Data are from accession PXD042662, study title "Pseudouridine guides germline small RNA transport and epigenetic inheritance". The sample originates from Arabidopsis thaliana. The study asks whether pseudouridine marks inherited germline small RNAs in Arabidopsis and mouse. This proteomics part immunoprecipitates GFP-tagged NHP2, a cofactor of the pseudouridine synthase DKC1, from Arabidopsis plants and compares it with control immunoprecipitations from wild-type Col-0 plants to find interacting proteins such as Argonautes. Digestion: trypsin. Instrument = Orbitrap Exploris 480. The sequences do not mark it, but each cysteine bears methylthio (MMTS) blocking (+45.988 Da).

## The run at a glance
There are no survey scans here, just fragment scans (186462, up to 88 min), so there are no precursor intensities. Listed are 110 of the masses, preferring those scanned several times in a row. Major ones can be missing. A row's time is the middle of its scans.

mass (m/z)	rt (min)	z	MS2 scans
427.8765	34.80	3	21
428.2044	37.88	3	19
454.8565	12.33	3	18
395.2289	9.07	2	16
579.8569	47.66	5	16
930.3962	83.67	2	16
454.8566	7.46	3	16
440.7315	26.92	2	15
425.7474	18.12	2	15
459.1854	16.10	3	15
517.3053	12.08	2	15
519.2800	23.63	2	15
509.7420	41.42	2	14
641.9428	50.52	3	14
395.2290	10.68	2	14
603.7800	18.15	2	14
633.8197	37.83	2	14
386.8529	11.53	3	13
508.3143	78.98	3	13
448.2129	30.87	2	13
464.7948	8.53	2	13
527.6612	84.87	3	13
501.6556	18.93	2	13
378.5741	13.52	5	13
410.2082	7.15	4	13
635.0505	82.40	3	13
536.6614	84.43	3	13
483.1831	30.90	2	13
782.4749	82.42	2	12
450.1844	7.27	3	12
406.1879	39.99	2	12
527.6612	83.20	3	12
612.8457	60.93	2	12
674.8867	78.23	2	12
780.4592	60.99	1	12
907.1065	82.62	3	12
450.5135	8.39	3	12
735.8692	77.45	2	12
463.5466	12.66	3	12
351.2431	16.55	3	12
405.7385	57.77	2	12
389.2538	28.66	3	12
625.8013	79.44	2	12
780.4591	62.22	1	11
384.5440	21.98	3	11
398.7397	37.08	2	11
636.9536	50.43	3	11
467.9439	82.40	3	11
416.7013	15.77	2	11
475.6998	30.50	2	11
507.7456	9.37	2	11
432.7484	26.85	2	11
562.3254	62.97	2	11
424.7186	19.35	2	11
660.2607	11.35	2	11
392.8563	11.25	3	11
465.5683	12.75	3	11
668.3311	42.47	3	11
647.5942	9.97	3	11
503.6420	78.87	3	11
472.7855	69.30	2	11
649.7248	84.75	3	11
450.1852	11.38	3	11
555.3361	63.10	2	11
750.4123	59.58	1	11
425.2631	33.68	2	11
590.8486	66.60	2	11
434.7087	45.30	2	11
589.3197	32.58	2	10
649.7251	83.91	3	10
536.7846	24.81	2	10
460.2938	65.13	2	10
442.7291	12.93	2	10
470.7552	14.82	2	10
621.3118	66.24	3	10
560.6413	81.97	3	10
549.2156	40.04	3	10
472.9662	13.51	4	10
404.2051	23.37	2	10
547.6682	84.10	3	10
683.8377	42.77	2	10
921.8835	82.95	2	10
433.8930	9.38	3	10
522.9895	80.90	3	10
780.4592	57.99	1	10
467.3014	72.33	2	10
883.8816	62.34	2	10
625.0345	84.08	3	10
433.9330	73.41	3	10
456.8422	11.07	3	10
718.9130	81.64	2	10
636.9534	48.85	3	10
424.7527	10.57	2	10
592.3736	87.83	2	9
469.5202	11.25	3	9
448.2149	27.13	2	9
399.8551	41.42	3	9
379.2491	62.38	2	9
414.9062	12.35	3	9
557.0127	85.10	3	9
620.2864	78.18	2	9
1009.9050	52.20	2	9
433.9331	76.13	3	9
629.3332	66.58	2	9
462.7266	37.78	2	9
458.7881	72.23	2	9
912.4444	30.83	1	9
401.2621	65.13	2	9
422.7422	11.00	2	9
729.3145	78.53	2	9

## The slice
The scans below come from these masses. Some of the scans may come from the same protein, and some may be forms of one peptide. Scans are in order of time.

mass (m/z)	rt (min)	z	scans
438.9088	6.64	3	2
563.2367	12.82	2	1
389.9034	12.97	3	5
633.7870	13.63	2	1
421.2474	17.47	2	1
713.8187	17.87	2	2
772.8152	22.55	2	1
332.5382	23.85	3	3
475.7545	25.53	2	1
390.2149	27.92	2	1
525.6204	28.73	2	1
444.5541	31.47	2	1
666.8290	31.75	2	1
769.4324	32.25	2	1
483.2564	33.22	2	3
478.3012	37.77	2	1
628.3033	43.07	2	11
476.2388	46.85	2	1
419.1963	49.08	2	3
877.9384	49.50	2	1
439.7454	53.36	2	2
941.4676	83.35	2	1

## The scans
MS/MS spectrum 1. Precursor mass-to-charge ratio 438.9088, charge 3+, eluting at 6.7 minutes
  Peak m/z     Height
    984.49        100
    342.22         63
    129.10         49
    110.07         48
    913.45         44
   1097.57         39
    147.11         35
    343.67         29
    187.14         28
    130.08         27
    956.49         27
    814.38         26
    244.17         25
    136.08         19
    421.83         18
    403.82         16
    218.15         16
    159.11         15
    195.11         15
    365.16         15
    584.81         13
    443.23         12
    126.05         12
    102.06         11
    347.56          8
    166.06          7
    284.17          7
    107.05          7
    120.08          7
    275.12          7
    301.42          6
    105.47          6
Ranked matches:
  RREEDQVALAK | 0.99
Protein: Coiled-coil domain-containing protein (AXX17_At1g16980, A0A178WLE6)
Matched peaks:
147.11,y1
218.15,y2
343.67,b5++
814.38,b6
913.45,b7
984.49,b8
1097.57,b9
584.81,b10++
129.10,y1-H2O
956.49,a8
102.06,imm(E)

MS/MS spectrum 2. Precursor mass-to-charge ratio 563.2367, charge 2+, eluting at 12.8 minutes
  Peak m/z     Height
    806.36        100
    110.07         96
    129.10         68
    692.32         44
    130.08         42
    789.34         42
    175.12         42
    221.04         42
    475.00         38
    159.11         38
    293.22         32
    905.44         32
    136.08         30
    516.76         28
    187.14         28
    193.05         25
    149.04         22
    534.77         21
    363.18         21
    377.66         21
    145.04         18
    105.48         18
Ranked matches:
  CAVNTETGER | 0.90
Protein: CBL-interacting serine/threonine-protein kinase 26 (CIPK26, Q84VQ3)
Matched peaks:
175.12,y1
692.32,y6
806.36,y7
905.44,y8
221.04,b2
789.34,y7-NH3
193.05,a2

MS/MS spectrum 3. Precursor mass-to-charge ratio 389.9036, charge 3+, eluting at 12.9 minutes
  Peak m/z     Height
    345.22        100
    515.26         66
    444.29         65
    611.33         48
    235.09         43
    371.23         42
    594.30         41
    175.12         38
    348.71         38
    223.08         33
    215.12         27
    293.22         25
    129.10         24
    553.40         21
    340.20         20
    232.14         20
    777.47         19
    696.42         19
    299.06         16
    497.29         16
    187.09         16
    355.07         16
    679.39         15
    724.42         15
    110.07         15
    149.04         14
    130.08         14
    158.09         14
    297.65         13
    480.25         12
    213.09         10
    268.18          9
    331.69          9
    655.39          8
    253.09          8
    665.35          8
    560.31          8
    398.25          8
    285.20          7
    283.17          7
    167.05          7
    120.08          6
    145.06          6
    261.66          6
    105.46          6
Ranked matches:
  KRPDNLVLGR | 0.99
Protein: Ribosome production factor 2 homolog (At3g23620, Q9LUG5)
Matched peaks:
175.12,y1
232.14,y2
345.22,y3
444.29,y4
285.20,b2
497.29,b4
611.33,b5
724.42,b6
158.09,y1-NH3
268.18,b2-NH3
480.25,b4-NH3
594.30,b5-NH3
297.65,b5-NH3++
696.42,a6
213.09,internal PD

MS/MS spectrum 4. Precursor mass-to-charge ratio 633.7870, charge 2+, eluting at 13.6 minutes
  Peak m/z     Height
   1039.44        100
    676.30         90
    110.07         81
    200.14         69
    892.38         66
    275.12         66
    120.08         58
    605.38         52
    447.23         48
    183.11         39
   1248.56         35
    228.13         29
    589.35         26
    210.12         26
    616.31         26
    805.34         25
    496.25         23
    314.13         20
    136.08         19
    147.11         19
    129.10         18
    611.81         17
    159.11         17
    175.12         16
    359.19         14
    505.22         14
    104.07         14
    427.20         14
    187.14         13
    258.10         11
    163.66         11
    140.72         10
Ranked matches:
  QVFSEGGDTGNR | 0.99
Protein: Large ribosomal subunit protein uL30z (RPL7A, Q9SAI5)
Matched peaks:
175.12,y1
447.23,y4
676.30,y7
805.34,y8
892.38,y9
1039.44,y10
228.13,b2
210.12,b2-H2O
200.14,a2
120.08,imm(F)

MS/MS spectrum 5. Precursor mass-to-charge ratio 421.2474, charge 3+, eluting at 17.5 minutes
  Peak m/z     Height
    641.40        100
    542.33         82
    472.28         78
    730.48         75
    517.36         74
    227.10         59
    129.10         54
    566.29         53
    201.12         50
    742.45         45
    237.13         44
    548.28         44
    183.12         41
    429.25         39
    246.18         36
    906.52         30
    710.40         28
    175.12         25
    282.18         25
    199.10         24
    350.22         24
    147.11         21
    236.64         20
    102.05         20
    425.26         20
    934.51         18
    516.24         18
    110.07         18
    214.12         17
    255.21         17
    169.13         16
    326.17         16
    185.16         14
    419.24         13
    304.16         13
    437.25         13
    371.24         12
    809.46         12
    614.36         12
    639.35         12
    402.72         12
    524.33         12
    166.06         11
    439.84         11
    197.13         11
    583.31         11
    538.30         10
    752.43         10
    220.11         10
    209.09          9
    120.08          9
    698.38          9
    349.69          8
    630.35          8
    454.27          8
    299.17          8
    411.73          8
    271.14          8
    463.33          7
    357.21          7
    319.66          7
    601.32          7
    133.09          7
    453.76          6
Ranked matches:
  LNKPVADVLHR | 0.90
Protein: Large ribosomal subunit protein uL30z (RPL7A, Q9SAI5)
Matched peaks:
175.12,y1
425.26,y3
524.33,y4
639.35,y5
710.40,y6
809.46,y7
906.52,y8
453.76,y8++
419.24,b8++
110.07,imm(H)

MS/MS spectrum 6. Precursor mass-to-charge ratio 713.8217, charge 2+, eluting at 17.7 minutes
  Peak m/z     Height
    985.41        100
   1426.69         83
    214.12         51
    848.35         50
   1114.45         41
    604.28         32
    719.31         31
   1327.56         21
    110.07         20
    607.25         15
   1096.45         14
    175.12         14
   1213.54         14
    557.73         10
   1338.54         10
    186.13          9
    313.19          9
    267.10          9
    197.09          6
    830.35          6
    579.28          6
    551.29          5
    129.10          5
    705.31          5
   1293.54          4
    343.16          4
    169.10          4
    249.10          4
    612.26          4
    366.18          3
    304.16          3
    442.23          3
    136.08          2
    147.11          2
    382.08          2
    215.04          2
Ranked matches:
  VNVEHEDGGWER | 0.99
Protein: DNA/RNA-binding protein Alba-like domain-containing protein (AN1_LOCUS6637, A0A654EPD5)
Matched peaks:
175.12,y1
304.16,y2
604.28,y5
719.31,y6
848.35,y7
985.41,y8
1114.45,y9
557.73,y9++
1213.54,y10
1327.56,y11
214.12,b2
313.19,b3
442.23,b4
579.28,b5
830.35,y7-H2O
1096.45,y9-H2O
197.09,b2-NH3
186.13,a2
551.29,a5
705.31,p-NH3++
343.16,internal NVE
366.18,internal VEH
110.07,imm(H)

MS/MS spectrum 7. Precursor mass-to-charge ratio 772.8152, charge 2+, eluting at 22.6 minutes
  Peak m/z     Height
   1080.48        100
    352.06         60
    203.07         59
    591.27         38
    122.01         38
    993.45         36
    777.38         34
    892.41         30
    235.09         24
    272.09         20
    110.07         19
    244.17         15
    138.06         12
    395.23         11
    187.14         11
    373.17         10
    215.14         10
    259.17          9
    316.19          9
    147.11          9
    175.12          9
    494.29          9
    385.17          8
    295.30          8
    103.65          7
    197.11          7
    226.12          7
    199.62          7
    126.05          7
Ranked matches:
  SDCISTDSVSNNEK | 0.99
Protein: SAP domain-containing protein (AXX17_At4g45060, A0A178V0X9)
Matched peaks:
147.11,y1
591.27,y5
777.38,y7
892.41,y8
993.45,y9
1080.48,y10
203.07,b2
352.06,b3
373.17,y3-NH3

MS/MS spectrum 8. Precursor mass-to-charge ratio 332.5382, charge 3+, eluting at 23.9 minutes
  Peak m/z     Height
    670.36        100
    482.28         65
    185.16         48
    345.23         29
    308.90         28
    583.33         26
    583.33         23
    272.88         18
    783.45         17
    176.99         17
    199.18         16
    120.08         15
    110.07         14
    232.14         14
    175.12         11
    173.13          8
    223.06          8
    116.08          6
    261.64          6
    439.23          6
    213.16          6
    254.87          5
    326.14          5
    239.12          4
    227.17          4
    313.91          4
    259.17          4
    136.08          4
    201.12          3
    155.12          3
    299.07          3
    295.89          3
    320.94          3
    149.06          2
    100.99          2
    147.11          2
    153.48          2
Ranked matches:
  VILSTHLGR | 0.99
Protein: Phosphoglycerate kinase 1, chloroplastic (PGK1, Q9LD57) (or a close relative)
Matched peaks:
175.12,y1
232.14,y2
345.23,y3
482.28,y4
583.33,y5
670.36,y6
783.45,y7
213.16,b2
185.16,a2
227.17,internal IL
239.12,internal TH
326.14,internal STH
439.23,internal LSTH
110.07,imm(H)

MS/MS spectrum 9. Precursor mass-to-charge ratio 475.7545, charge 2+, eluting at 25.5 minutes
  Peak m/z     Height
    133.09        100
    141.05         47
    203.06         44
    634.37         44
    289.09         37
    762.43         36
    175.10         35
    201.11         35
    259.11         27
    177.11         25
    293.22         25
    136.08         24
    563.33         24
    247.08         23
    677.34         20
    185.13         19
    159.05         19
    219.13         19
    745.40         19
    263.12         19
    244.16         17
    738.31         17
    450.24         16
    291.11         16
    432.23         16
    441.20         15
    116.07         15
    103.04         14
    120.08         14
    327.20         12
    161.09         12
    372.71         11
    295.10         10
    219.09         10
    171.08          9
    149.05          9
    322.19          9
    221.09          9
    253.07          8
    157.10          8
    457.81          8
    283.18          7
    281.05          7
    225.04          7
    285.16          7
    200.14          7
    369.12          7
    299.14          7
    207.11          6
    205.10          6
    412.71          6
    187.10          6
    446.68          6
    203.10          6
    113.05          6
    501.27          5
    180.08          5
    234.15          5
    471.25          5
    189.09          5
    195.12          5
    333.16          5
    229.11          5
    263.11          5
Ranked matches:
  STQALQFR | 0.99
Protein: DNA-directed RNA polymerase I subunit 2 (NRPA2, F4I366)
Matched peaks:
322.19,y2
450.24,y3
563.33,y4
634.37,y5
762.43,y6
432.23,y7++
189.09,b2
501.27,b5
745.40,y6-NH3
171.08,b2-H2O
299.14,b3-H2O
161.09,a2
120.08,imm(F)

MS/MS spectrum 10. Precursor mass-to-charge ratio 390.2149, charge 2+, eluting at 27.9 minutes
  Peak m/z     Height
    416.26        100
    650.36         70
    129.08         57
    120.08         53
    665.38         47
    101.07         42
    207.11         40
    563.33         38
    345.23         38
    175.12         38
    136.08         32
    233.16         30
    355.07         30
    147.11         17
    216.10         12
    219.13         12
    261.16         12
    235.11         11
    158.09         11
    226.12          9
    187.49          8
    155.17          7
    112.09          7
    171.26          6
Ranked matches:
  GASFAGLR picked at isotope +1 | 0.99
Protein: DNA-directed RNA polymerase I subunit 2 (NRPA2, F4I366)
Matched peaks:
175.12,y1
345.23,y3
416.26,y4
563.33,y5
650.36,y6
216.10,b3
158.09,y1-NH3
101.07,a2
207.11,internal SF-CO
235.11,internal SF
112.09,imm(R-NH3)
120.08,imm(F)

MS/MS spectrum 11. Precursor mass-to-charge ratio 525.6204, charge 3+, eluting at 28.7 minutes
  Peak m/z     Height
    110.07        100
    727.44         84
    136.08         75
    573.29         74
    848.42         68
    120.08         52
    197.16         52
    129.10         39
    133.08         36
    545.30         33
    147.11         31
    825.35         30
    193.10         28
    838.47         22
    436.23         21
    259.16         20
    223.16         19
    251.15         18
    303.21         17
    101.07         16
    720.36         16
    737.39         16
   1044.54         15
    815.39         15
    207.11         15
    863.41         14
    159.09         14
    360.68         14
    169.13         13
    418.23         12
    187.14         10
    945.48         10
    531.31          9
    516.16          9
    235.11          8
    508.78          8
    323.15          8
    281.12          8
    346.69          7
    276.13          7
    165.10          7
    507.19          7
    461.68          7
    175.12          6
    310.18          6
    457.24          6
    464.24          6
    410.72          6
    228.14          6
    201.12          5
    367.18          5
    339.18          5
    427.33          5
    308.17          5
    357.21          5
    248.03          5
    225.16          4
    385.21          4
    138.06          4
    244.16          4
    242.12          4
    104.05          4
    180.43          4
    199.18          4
Ranked matches:
  HLGQHFQPVLDGVK | 0.99
Protein: DNA-directed RNA polymerase I subunit 2 (NRPA2, F4I366)
Matched peaks:
147.11,y1
303.21,y3
418.23,y4
531.31,y5
727.44,y7
251.15,b2
308.17,b3
436.23,b4
573.29,b5
720.36,b6
360.68,b6++
848.42,b7
945.48,b8
1044.54,b9
129.10,y1-H2O
838.47,y8-NH3
464.24,b8-H2O++
223.16,a2
545.30,a5
276.13,internal FQ
323.15,internal GQH
101.07,imm(Q)
110.07,imm(H)
120.08,imm(F)

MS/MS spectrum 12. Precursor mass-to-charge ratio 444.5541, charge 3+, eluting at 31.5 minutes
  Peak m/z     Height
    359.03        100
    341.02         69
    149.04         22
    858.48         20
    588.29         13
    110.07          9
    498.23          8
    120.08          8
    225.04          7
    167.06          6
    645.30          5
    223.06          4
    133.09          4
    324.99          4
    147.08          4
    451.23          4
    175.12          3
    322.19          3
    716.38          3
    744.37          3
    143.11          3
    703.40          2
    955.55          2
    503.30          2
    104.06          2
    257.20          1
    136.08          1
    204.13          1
Ranked matches:
  RPEDFVHEFR | 0.99
Protein: Large ribosomal subunit protein uL30z (RPL7A, Q9SAI5)
Matched peaks:
322.19,y2
451.23,y3
588.29,y4
498.23,b4
645.30,b5
744.37,b6
110.07,imm(H)
120.08,imm(F)

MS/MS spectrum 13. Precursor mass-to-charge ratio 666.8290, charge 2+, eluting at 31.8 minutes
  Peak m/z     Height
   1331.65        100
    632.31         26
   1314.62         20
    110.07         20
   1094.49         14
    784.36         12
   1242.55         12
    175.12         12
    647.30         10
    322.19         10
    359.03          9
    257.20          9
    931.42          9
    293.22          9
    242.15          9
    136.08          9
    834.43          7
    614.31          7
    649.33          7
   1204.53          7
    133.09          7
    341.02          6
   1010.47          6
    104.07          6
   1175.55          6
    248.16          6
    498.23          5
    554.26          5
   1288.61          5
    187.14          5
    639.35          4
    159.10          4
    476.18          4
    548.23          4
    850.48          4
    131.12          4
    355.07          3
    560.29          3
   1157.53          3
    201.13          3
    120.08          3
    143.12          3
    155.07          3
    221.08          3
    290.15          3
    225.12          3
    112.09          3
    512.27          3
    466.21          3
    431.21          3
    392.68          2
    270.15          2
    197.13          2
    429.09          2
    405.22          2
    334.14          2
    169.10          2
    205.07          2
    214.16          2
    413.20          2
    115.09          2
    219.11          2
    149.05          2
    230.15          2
Ranked matches:
  RPEDFVHEFR picked at isotope +1 | 0.35
  anything else | 0.65
Protein: Large ribosomal subunit protein uL30z (RPL7A, Q9SAI5), if the peptide is right
Matched peaks:
175.12,y1
322.19,y2
834.43,y6
1175.55,y9
498.23,b4
1010.47,b8
1157.53,b9
1331.65,p
110.07,imm(H)
112.09,imm(R-NH3)
120.08,imm(F)

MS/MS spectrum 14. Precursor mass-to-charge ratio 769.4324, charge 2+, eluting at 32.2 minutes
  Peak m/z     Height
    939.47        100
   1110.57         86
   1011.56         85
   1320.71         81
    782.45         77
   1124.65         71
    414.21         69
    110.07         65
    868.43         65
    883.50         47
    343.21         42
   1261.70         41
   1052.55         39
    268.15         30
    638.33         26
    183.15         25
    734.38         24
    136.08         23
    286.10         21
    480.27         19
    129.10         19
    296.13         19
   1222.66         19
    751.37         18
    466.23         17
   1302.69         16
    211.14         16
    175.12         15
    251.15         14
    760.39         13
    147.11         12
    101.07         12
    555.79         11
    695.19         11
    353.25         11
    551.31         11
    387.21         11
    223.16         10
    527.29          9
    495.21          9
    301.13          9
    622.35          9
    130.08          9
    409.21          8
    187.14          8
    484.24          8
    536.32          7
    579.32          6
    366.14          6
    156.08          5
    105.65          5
Ranked matches:
  IYHLQTPQSPVVR | 0.90
Protein: DNA-directed RNA polymerase I subunit 2 (NRPA2, F4I366)
Matched peaks:
175.12,y1
343.21,y6++
782.45,y7
883.50,y8
1011.56,y9
1124.65,y10
1261.70,y11
414.21,b3
527.29,b4
622.35,y11-H2O++
638.33,b5-NH3
223.16,internal HL-CO
251.15,internal HL
301.13,internal YH
101.07,imm(Q)
110.07,imm(H)
136.08,imm(Y)

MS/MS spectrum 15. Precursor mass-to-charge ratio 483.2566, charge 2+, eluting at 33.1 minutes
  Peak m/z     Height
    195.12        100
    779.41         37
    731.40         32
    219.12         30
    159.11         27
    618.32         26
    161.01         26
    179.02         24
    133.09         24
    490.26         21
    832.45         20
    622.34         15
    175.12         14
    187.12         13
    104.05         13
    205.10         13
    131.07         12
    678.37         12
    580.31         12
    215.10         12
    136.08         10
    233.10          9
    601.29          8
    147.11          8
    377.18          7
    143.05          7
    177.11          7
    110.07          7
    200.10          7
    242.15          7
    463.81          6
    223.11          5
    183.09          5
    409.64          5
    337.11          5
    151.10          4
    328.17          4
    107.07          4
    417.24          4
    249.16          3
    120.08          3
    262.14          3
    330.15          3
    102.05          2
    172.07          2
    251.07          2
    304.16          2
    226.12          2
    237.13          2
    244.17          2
Ranked matches:
  MTLQLSDR picked at isotope +2 | 0.90
Protein: DNA-directed RNA polymerase I subunit 2 (NRPA2, F4I366)
Matched peaks:
175.12,y1
377.18,y3
490.26,y4
618.32,y5
731.40,y6
832.45,y7
233.10,b2
601.29,y5-NH3
328.17,b3-H2O
205.10,a2
104.05,imm(M)

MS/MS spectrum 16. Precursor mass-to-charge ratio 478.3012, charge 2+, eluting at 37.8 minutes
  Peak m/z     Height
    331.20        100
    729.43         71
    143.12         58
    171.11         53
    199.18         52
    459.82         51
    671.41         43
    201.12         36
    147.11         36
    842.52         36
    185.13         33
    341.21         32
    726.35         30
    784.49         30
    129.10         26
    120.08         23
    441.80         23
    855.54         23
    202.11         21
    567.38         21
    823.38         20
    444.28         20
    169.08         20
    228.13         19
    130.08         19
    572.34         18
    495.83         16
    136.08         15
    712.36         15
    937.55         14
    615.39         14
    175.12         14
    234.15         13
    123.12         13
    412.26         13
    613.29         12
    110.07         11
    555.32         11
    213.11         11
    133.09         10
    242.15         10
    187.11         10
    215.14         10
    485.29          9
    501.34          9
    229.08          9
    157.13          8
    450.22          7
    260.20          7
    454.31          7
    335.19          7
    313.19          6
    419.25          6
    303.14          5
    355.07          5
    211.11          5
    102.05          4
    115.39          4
Ranked matches:
  ILNNLQLK | 0.95
Protein: Large ribosomal subunit protein uL30z (RPL7A, Q9SAI5)
Matched peaks:
147.11,y1
260.20,y2
501.34,y4
615.39,y5
729.43,y6
842.52,y7
341.21,b3
130.08,y1-NH3
199.18,a2
Looks chimeric with: VALVQIPSK (2+), giving b2 171.11, y2 234.15, y3 331.20, y4 444.28, y5 572.34, y7 784.49, y8 855.54

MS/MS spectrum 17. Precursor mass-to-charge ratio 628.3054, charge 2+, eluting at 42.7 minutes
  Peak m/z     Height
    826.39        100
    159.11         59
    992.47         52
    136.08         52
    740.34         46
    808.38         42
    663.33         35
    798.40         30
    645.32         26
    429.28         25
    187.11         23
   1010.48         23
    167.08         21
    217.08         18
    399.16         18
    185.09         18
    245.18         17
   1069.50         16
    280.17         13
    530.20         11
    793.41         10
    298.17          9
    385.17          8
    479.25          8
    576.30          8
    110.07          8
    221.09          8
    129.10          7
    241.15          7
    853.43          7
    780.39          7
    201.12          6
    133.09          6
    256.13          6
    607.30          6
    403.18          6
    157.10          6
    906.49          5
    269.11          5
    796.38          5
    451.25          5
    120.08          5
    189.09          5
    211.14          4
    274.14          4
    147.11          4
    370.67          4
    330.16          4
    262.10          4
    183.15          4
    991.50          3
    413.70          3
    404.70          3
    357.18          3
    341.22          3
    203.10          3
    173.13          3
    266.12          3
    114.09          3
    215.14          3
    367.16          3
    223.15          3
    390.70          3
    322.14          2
Ranked matches:
  SVSELPIMHQD | 0.99
Matched peaks:
262.10,y2
399.16,y3
530.20,y4
740.34,y6
370.67,y6++
853.43,y7
1069.50,y9
187.11,b2
274.14,b3
403.18,b4
256.13,b3-H2O
385.17,b4-H2O
159.11,a2
330.16,internal SEL
479.25,internal PIMH
607.30,internal PIMHQ
110.07,imm(H)

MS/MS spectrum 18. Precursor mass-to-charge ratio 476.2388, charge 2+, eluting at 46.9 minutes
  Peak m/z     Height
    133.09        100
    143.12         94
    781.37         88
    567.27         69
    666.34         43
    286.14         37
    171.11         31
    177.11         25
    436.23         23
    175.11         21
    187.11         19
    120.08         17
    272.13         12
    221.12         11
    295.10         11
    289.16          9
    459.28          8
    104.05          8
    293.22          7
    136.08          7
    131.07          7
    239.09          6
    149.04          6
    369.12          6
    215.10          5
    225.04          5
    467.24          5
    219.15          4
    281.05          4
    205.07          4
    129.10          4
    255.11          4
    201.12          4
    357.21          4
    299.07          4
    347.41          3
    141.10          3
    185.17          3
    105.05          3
Ranked matches:
  GLDVMFNR | 0.99
Protein: DNA-directed RNA polymerase I subunit 2 (NRPA2, F4I366)
Matched peaks:
289.16,y2
436.23,y3
567.27,y4
666.34,y5
781.37,y6
171.11,b2
286.14,b3
272.13,y2-NH3
143.12,a2
467.24,p-H2O++
187.11,internal DV-CO
215.10,internal DV
104.05,imm(M)
120.08,imm(F)

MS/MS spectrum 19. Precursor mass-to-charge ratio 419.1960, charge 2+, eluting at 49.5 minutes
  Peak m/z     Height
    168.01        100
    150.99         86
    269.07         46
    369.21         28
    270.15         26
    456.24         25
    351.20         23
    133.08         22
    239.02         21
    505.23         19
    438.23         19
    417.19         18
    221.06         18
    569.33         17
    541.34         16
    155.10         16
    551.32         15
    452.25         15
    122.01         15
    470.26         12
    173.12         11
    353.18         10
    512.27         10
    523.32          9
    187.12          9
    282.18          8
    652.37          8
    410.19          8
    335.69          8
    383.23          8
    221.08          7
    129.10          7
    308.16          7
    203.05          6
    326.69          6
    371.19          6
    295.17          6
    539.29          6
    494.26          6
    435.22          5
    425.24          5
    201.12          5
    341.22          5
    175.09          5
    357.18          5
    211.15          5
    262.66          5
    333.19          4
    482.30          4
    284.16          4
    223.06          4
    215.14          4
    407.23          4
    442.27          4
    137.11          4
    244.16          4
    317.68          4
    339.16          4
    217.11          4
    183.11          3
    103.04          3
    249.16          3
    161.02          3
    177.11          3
Ranked matches:
  NLLDLTC | 0.90
Protein: SKP1-like protein 1A (SKP1A, Q39255)
Matched peaks:
168.01,y1
341.22,b3
456.24,b4
569.33,b5
438.23,b4-H2O
551.32,b5-H2O
652.37,b6-H2O
541.34,a5
410.19,p-H2O++

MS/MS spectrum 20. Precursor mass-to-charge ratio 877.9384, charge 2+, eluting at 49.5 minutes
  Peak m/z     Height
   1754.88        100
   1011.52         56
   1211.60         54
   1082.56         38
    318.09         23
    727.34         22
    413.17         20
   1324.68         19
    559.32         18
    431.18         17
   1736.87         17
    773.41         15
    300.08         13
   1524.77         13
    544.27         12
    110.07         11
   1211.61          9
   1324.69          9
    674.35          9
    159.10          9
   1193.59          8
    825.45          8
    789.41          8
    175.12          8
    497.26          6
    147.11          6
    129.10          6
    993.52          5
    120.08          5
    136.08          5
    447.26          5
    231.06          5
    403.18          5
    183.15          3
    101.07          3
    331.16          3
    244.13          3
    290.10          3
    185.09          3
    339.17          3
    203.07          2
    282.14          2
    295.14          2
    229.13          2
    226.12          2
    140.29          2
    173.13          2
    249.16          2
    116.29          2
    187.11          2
Ranked matches:
  DDSLIEAHTVDEALAR | 0.90
Protein: Coiled-coil domain-containing protein (AXX17_At1g16980, A0A178WLE6)
Matched peaks:
175.12,y1
559.32,y5
674.35,y6
773.41,y7
1011.52,y9
1082.56,y10
1211.60,y11
1324.68,y12
1524.77,y14
231.06,b2
318.09,b3
431.18,b4
544.27,b5
229.13,y2-NH3
993.52,y9-H2O
497.26,y9-H2O++
1193.59,y11-H2O
300.08,b3-H2O
413.17,b4-H2O
203.07,a2
290.10,a3
403.18,a4
110.07,imm(H)

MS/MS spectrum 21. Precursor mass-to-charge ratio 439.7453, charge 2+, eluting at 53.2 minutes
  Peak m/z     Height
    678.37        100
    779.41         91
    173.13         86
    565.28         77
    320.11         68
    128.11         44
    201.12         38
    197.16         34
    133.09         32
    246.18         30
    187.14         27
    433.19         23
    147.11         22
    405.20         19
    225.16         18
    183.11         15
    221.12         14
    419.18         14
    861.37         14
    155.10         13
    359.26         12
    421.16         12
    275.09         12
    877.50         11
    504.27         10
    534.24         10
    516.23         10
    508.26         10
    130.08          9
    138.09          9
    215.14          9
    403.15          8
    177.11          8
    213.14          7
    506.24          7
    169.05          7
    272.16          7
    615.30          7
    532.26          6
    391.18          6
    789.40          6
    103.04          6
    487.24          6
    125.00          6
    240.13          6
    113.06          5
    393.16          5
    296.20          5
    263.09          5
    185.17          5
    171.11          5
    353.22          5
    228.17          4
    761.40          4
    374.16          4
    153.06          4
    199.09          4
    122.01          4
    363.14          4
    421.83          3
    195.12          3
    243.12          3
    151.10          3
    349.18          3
Ranked matches:
  VTLGCLVK | 0.99
Matched peaks:
147.11,y1
246.18,y2
359.26,y3
508.26,y4
565.28,y5
678.37,y6
779.41,y7
201.12,b2
130.08,y1-NH3
228.17,y2-H2O
761.40,y7-H2O
183.11,b2-H2O
296.20,b3-H2O
353.22,b4-H2O
615.30,b6-H2O
173.13,a2
171.11,internal LG
187.14,internal TL-CO
215.14,internal TL
263.09,internal CL
272.16,internal TLG
320.11,internal LGC
419.18,internal GCLV
421.16,internal TLGC
433.19,internal LGCL

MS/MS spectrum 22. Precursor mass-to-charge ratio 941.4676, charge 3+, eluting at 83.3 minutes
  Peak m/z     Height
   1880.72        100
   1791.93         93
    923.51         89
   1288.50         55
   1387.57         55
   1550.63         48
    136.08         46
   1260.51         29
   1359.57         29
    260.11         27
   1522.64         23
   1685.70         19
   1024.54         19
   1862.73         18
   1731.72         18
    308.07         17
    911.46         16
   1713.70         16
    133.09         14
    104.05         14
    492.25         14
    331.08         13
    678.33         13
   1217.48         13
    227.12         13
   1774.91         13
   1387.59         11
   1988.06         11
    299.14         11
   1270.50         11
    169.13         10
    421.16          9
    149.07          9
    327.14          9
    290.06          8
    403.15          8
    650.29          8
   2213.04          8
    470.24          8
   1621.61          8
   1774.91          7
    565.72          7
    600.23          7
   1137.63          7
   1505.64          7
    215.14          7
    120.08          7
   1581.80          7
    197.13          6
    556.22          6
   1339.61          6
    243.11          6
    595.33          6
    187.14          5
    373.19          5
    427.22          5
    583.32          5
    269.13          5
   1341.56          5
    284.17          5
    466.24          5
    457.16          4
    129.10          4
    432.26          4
Ranked matches:
  GCTIIEGNPVPLTDNNIIEQALGEHK picked at isotope +1 | 0.90
Protein: Large ribosomal subunit protein uL30z (RPL7A, Q9SAI5)
Matched peaks:
284.17,y2
470.24,y4
583.32,y5
911.46,y8
1024.54,y9
1137.63,y10
1581.80,y14
1791.93,y16
1988.06,y18
308.07,b3
421.16,b4
129.10,y1-H2O
1774.91,y16-NH3
290.06,b3-H2O
403.15,b4-H2O
269.13,internal GNP

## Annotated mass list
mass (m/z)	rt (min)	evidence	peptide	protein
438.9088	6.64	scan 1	RREEDQVALAK	Coiled-coil domain-containing protein (A0A178WLE6)
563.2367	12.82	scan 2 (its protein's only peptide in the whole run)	CAVNTETGER	CIPK26 (rests on one peptide)
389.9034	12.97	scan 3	KRPDNLVLGR	At3g23620
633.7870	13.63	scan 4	QVFSEGGDTGNR	RPL7A
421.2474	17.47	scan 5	LNKPVADVLHR	RPL7A
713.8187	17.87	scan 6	VNVEHEDGGWER	DNA/RNA-binding protein Alba-like domain-containing protein (A0A654EPD5)
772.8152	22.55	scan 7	SDCISTDSVSNNEK	SAP domain-containing protein (A0A178V0X9)
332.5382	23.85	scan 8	VILSTHLGR	PGK1 (or a close relative)
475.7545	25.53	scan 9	STQALQFR	NRPA2
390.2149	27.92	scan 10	GASFAGLR picked at isotope +1	NRPA2
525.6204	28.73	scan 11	HLGQHFQPVLDGVK	NRPA2
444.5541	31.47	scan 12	RPEDFVHEFR	RPL7A
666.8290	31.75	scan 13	RPEDFVHEFR picked at isotope +1 (only a guess)	RPL7A, if the peptide is right
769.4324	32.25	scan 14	IYHLQTPQSPVVR	NRPA2
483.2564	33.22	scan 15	MTLQLSDR picked at isotope +2	NRPA2
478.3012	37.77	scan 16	ILNNLQLK	RPL7A
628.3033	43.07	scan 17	SVSELPIMHQD	-
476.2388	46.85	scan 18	GLDVMFNR	NRPA2
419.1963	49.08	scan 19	NLLDLTC	SKP1A
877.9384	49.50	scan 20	DDSLIEAHTVDEALAR	Coiled-coil domain-containing protein (A0A178WLE6)
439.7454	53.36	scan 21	VTLGCLVK	-
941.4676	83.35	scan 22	GCTIIEGNPVPLTDNNIIEQALGEHK picked at isotope +1	RPL7A

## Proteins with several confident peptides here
- Scans 1 and 20: 2 peptides of Coiled-coil domain-containing protein (AXX17_At1g16980, A0A178WLE6). These scans cover residues 109-119 and 149-164 of its 234 residues.
- Scans 4, 5, 12, 16 and 22: 5 peptides of Large ribosomal subunit protein uL30z (RPL7A, Q9SAI5). These scans cover residues 51-60, 106-113, 156-181, 211-221 and 224-235 of its 247 residues. Scan 13 may belong here too.
- Scans 9, 10, 11, 14, 15 and 18: 6 peptides of DNA-directed RNA polymerase I subunit 2 (NRPA2, F4I366). These scans cover residues 37-44, 300-313, 477-484, 717-724, 729-741 and 1166-1173 of its 1178 residues.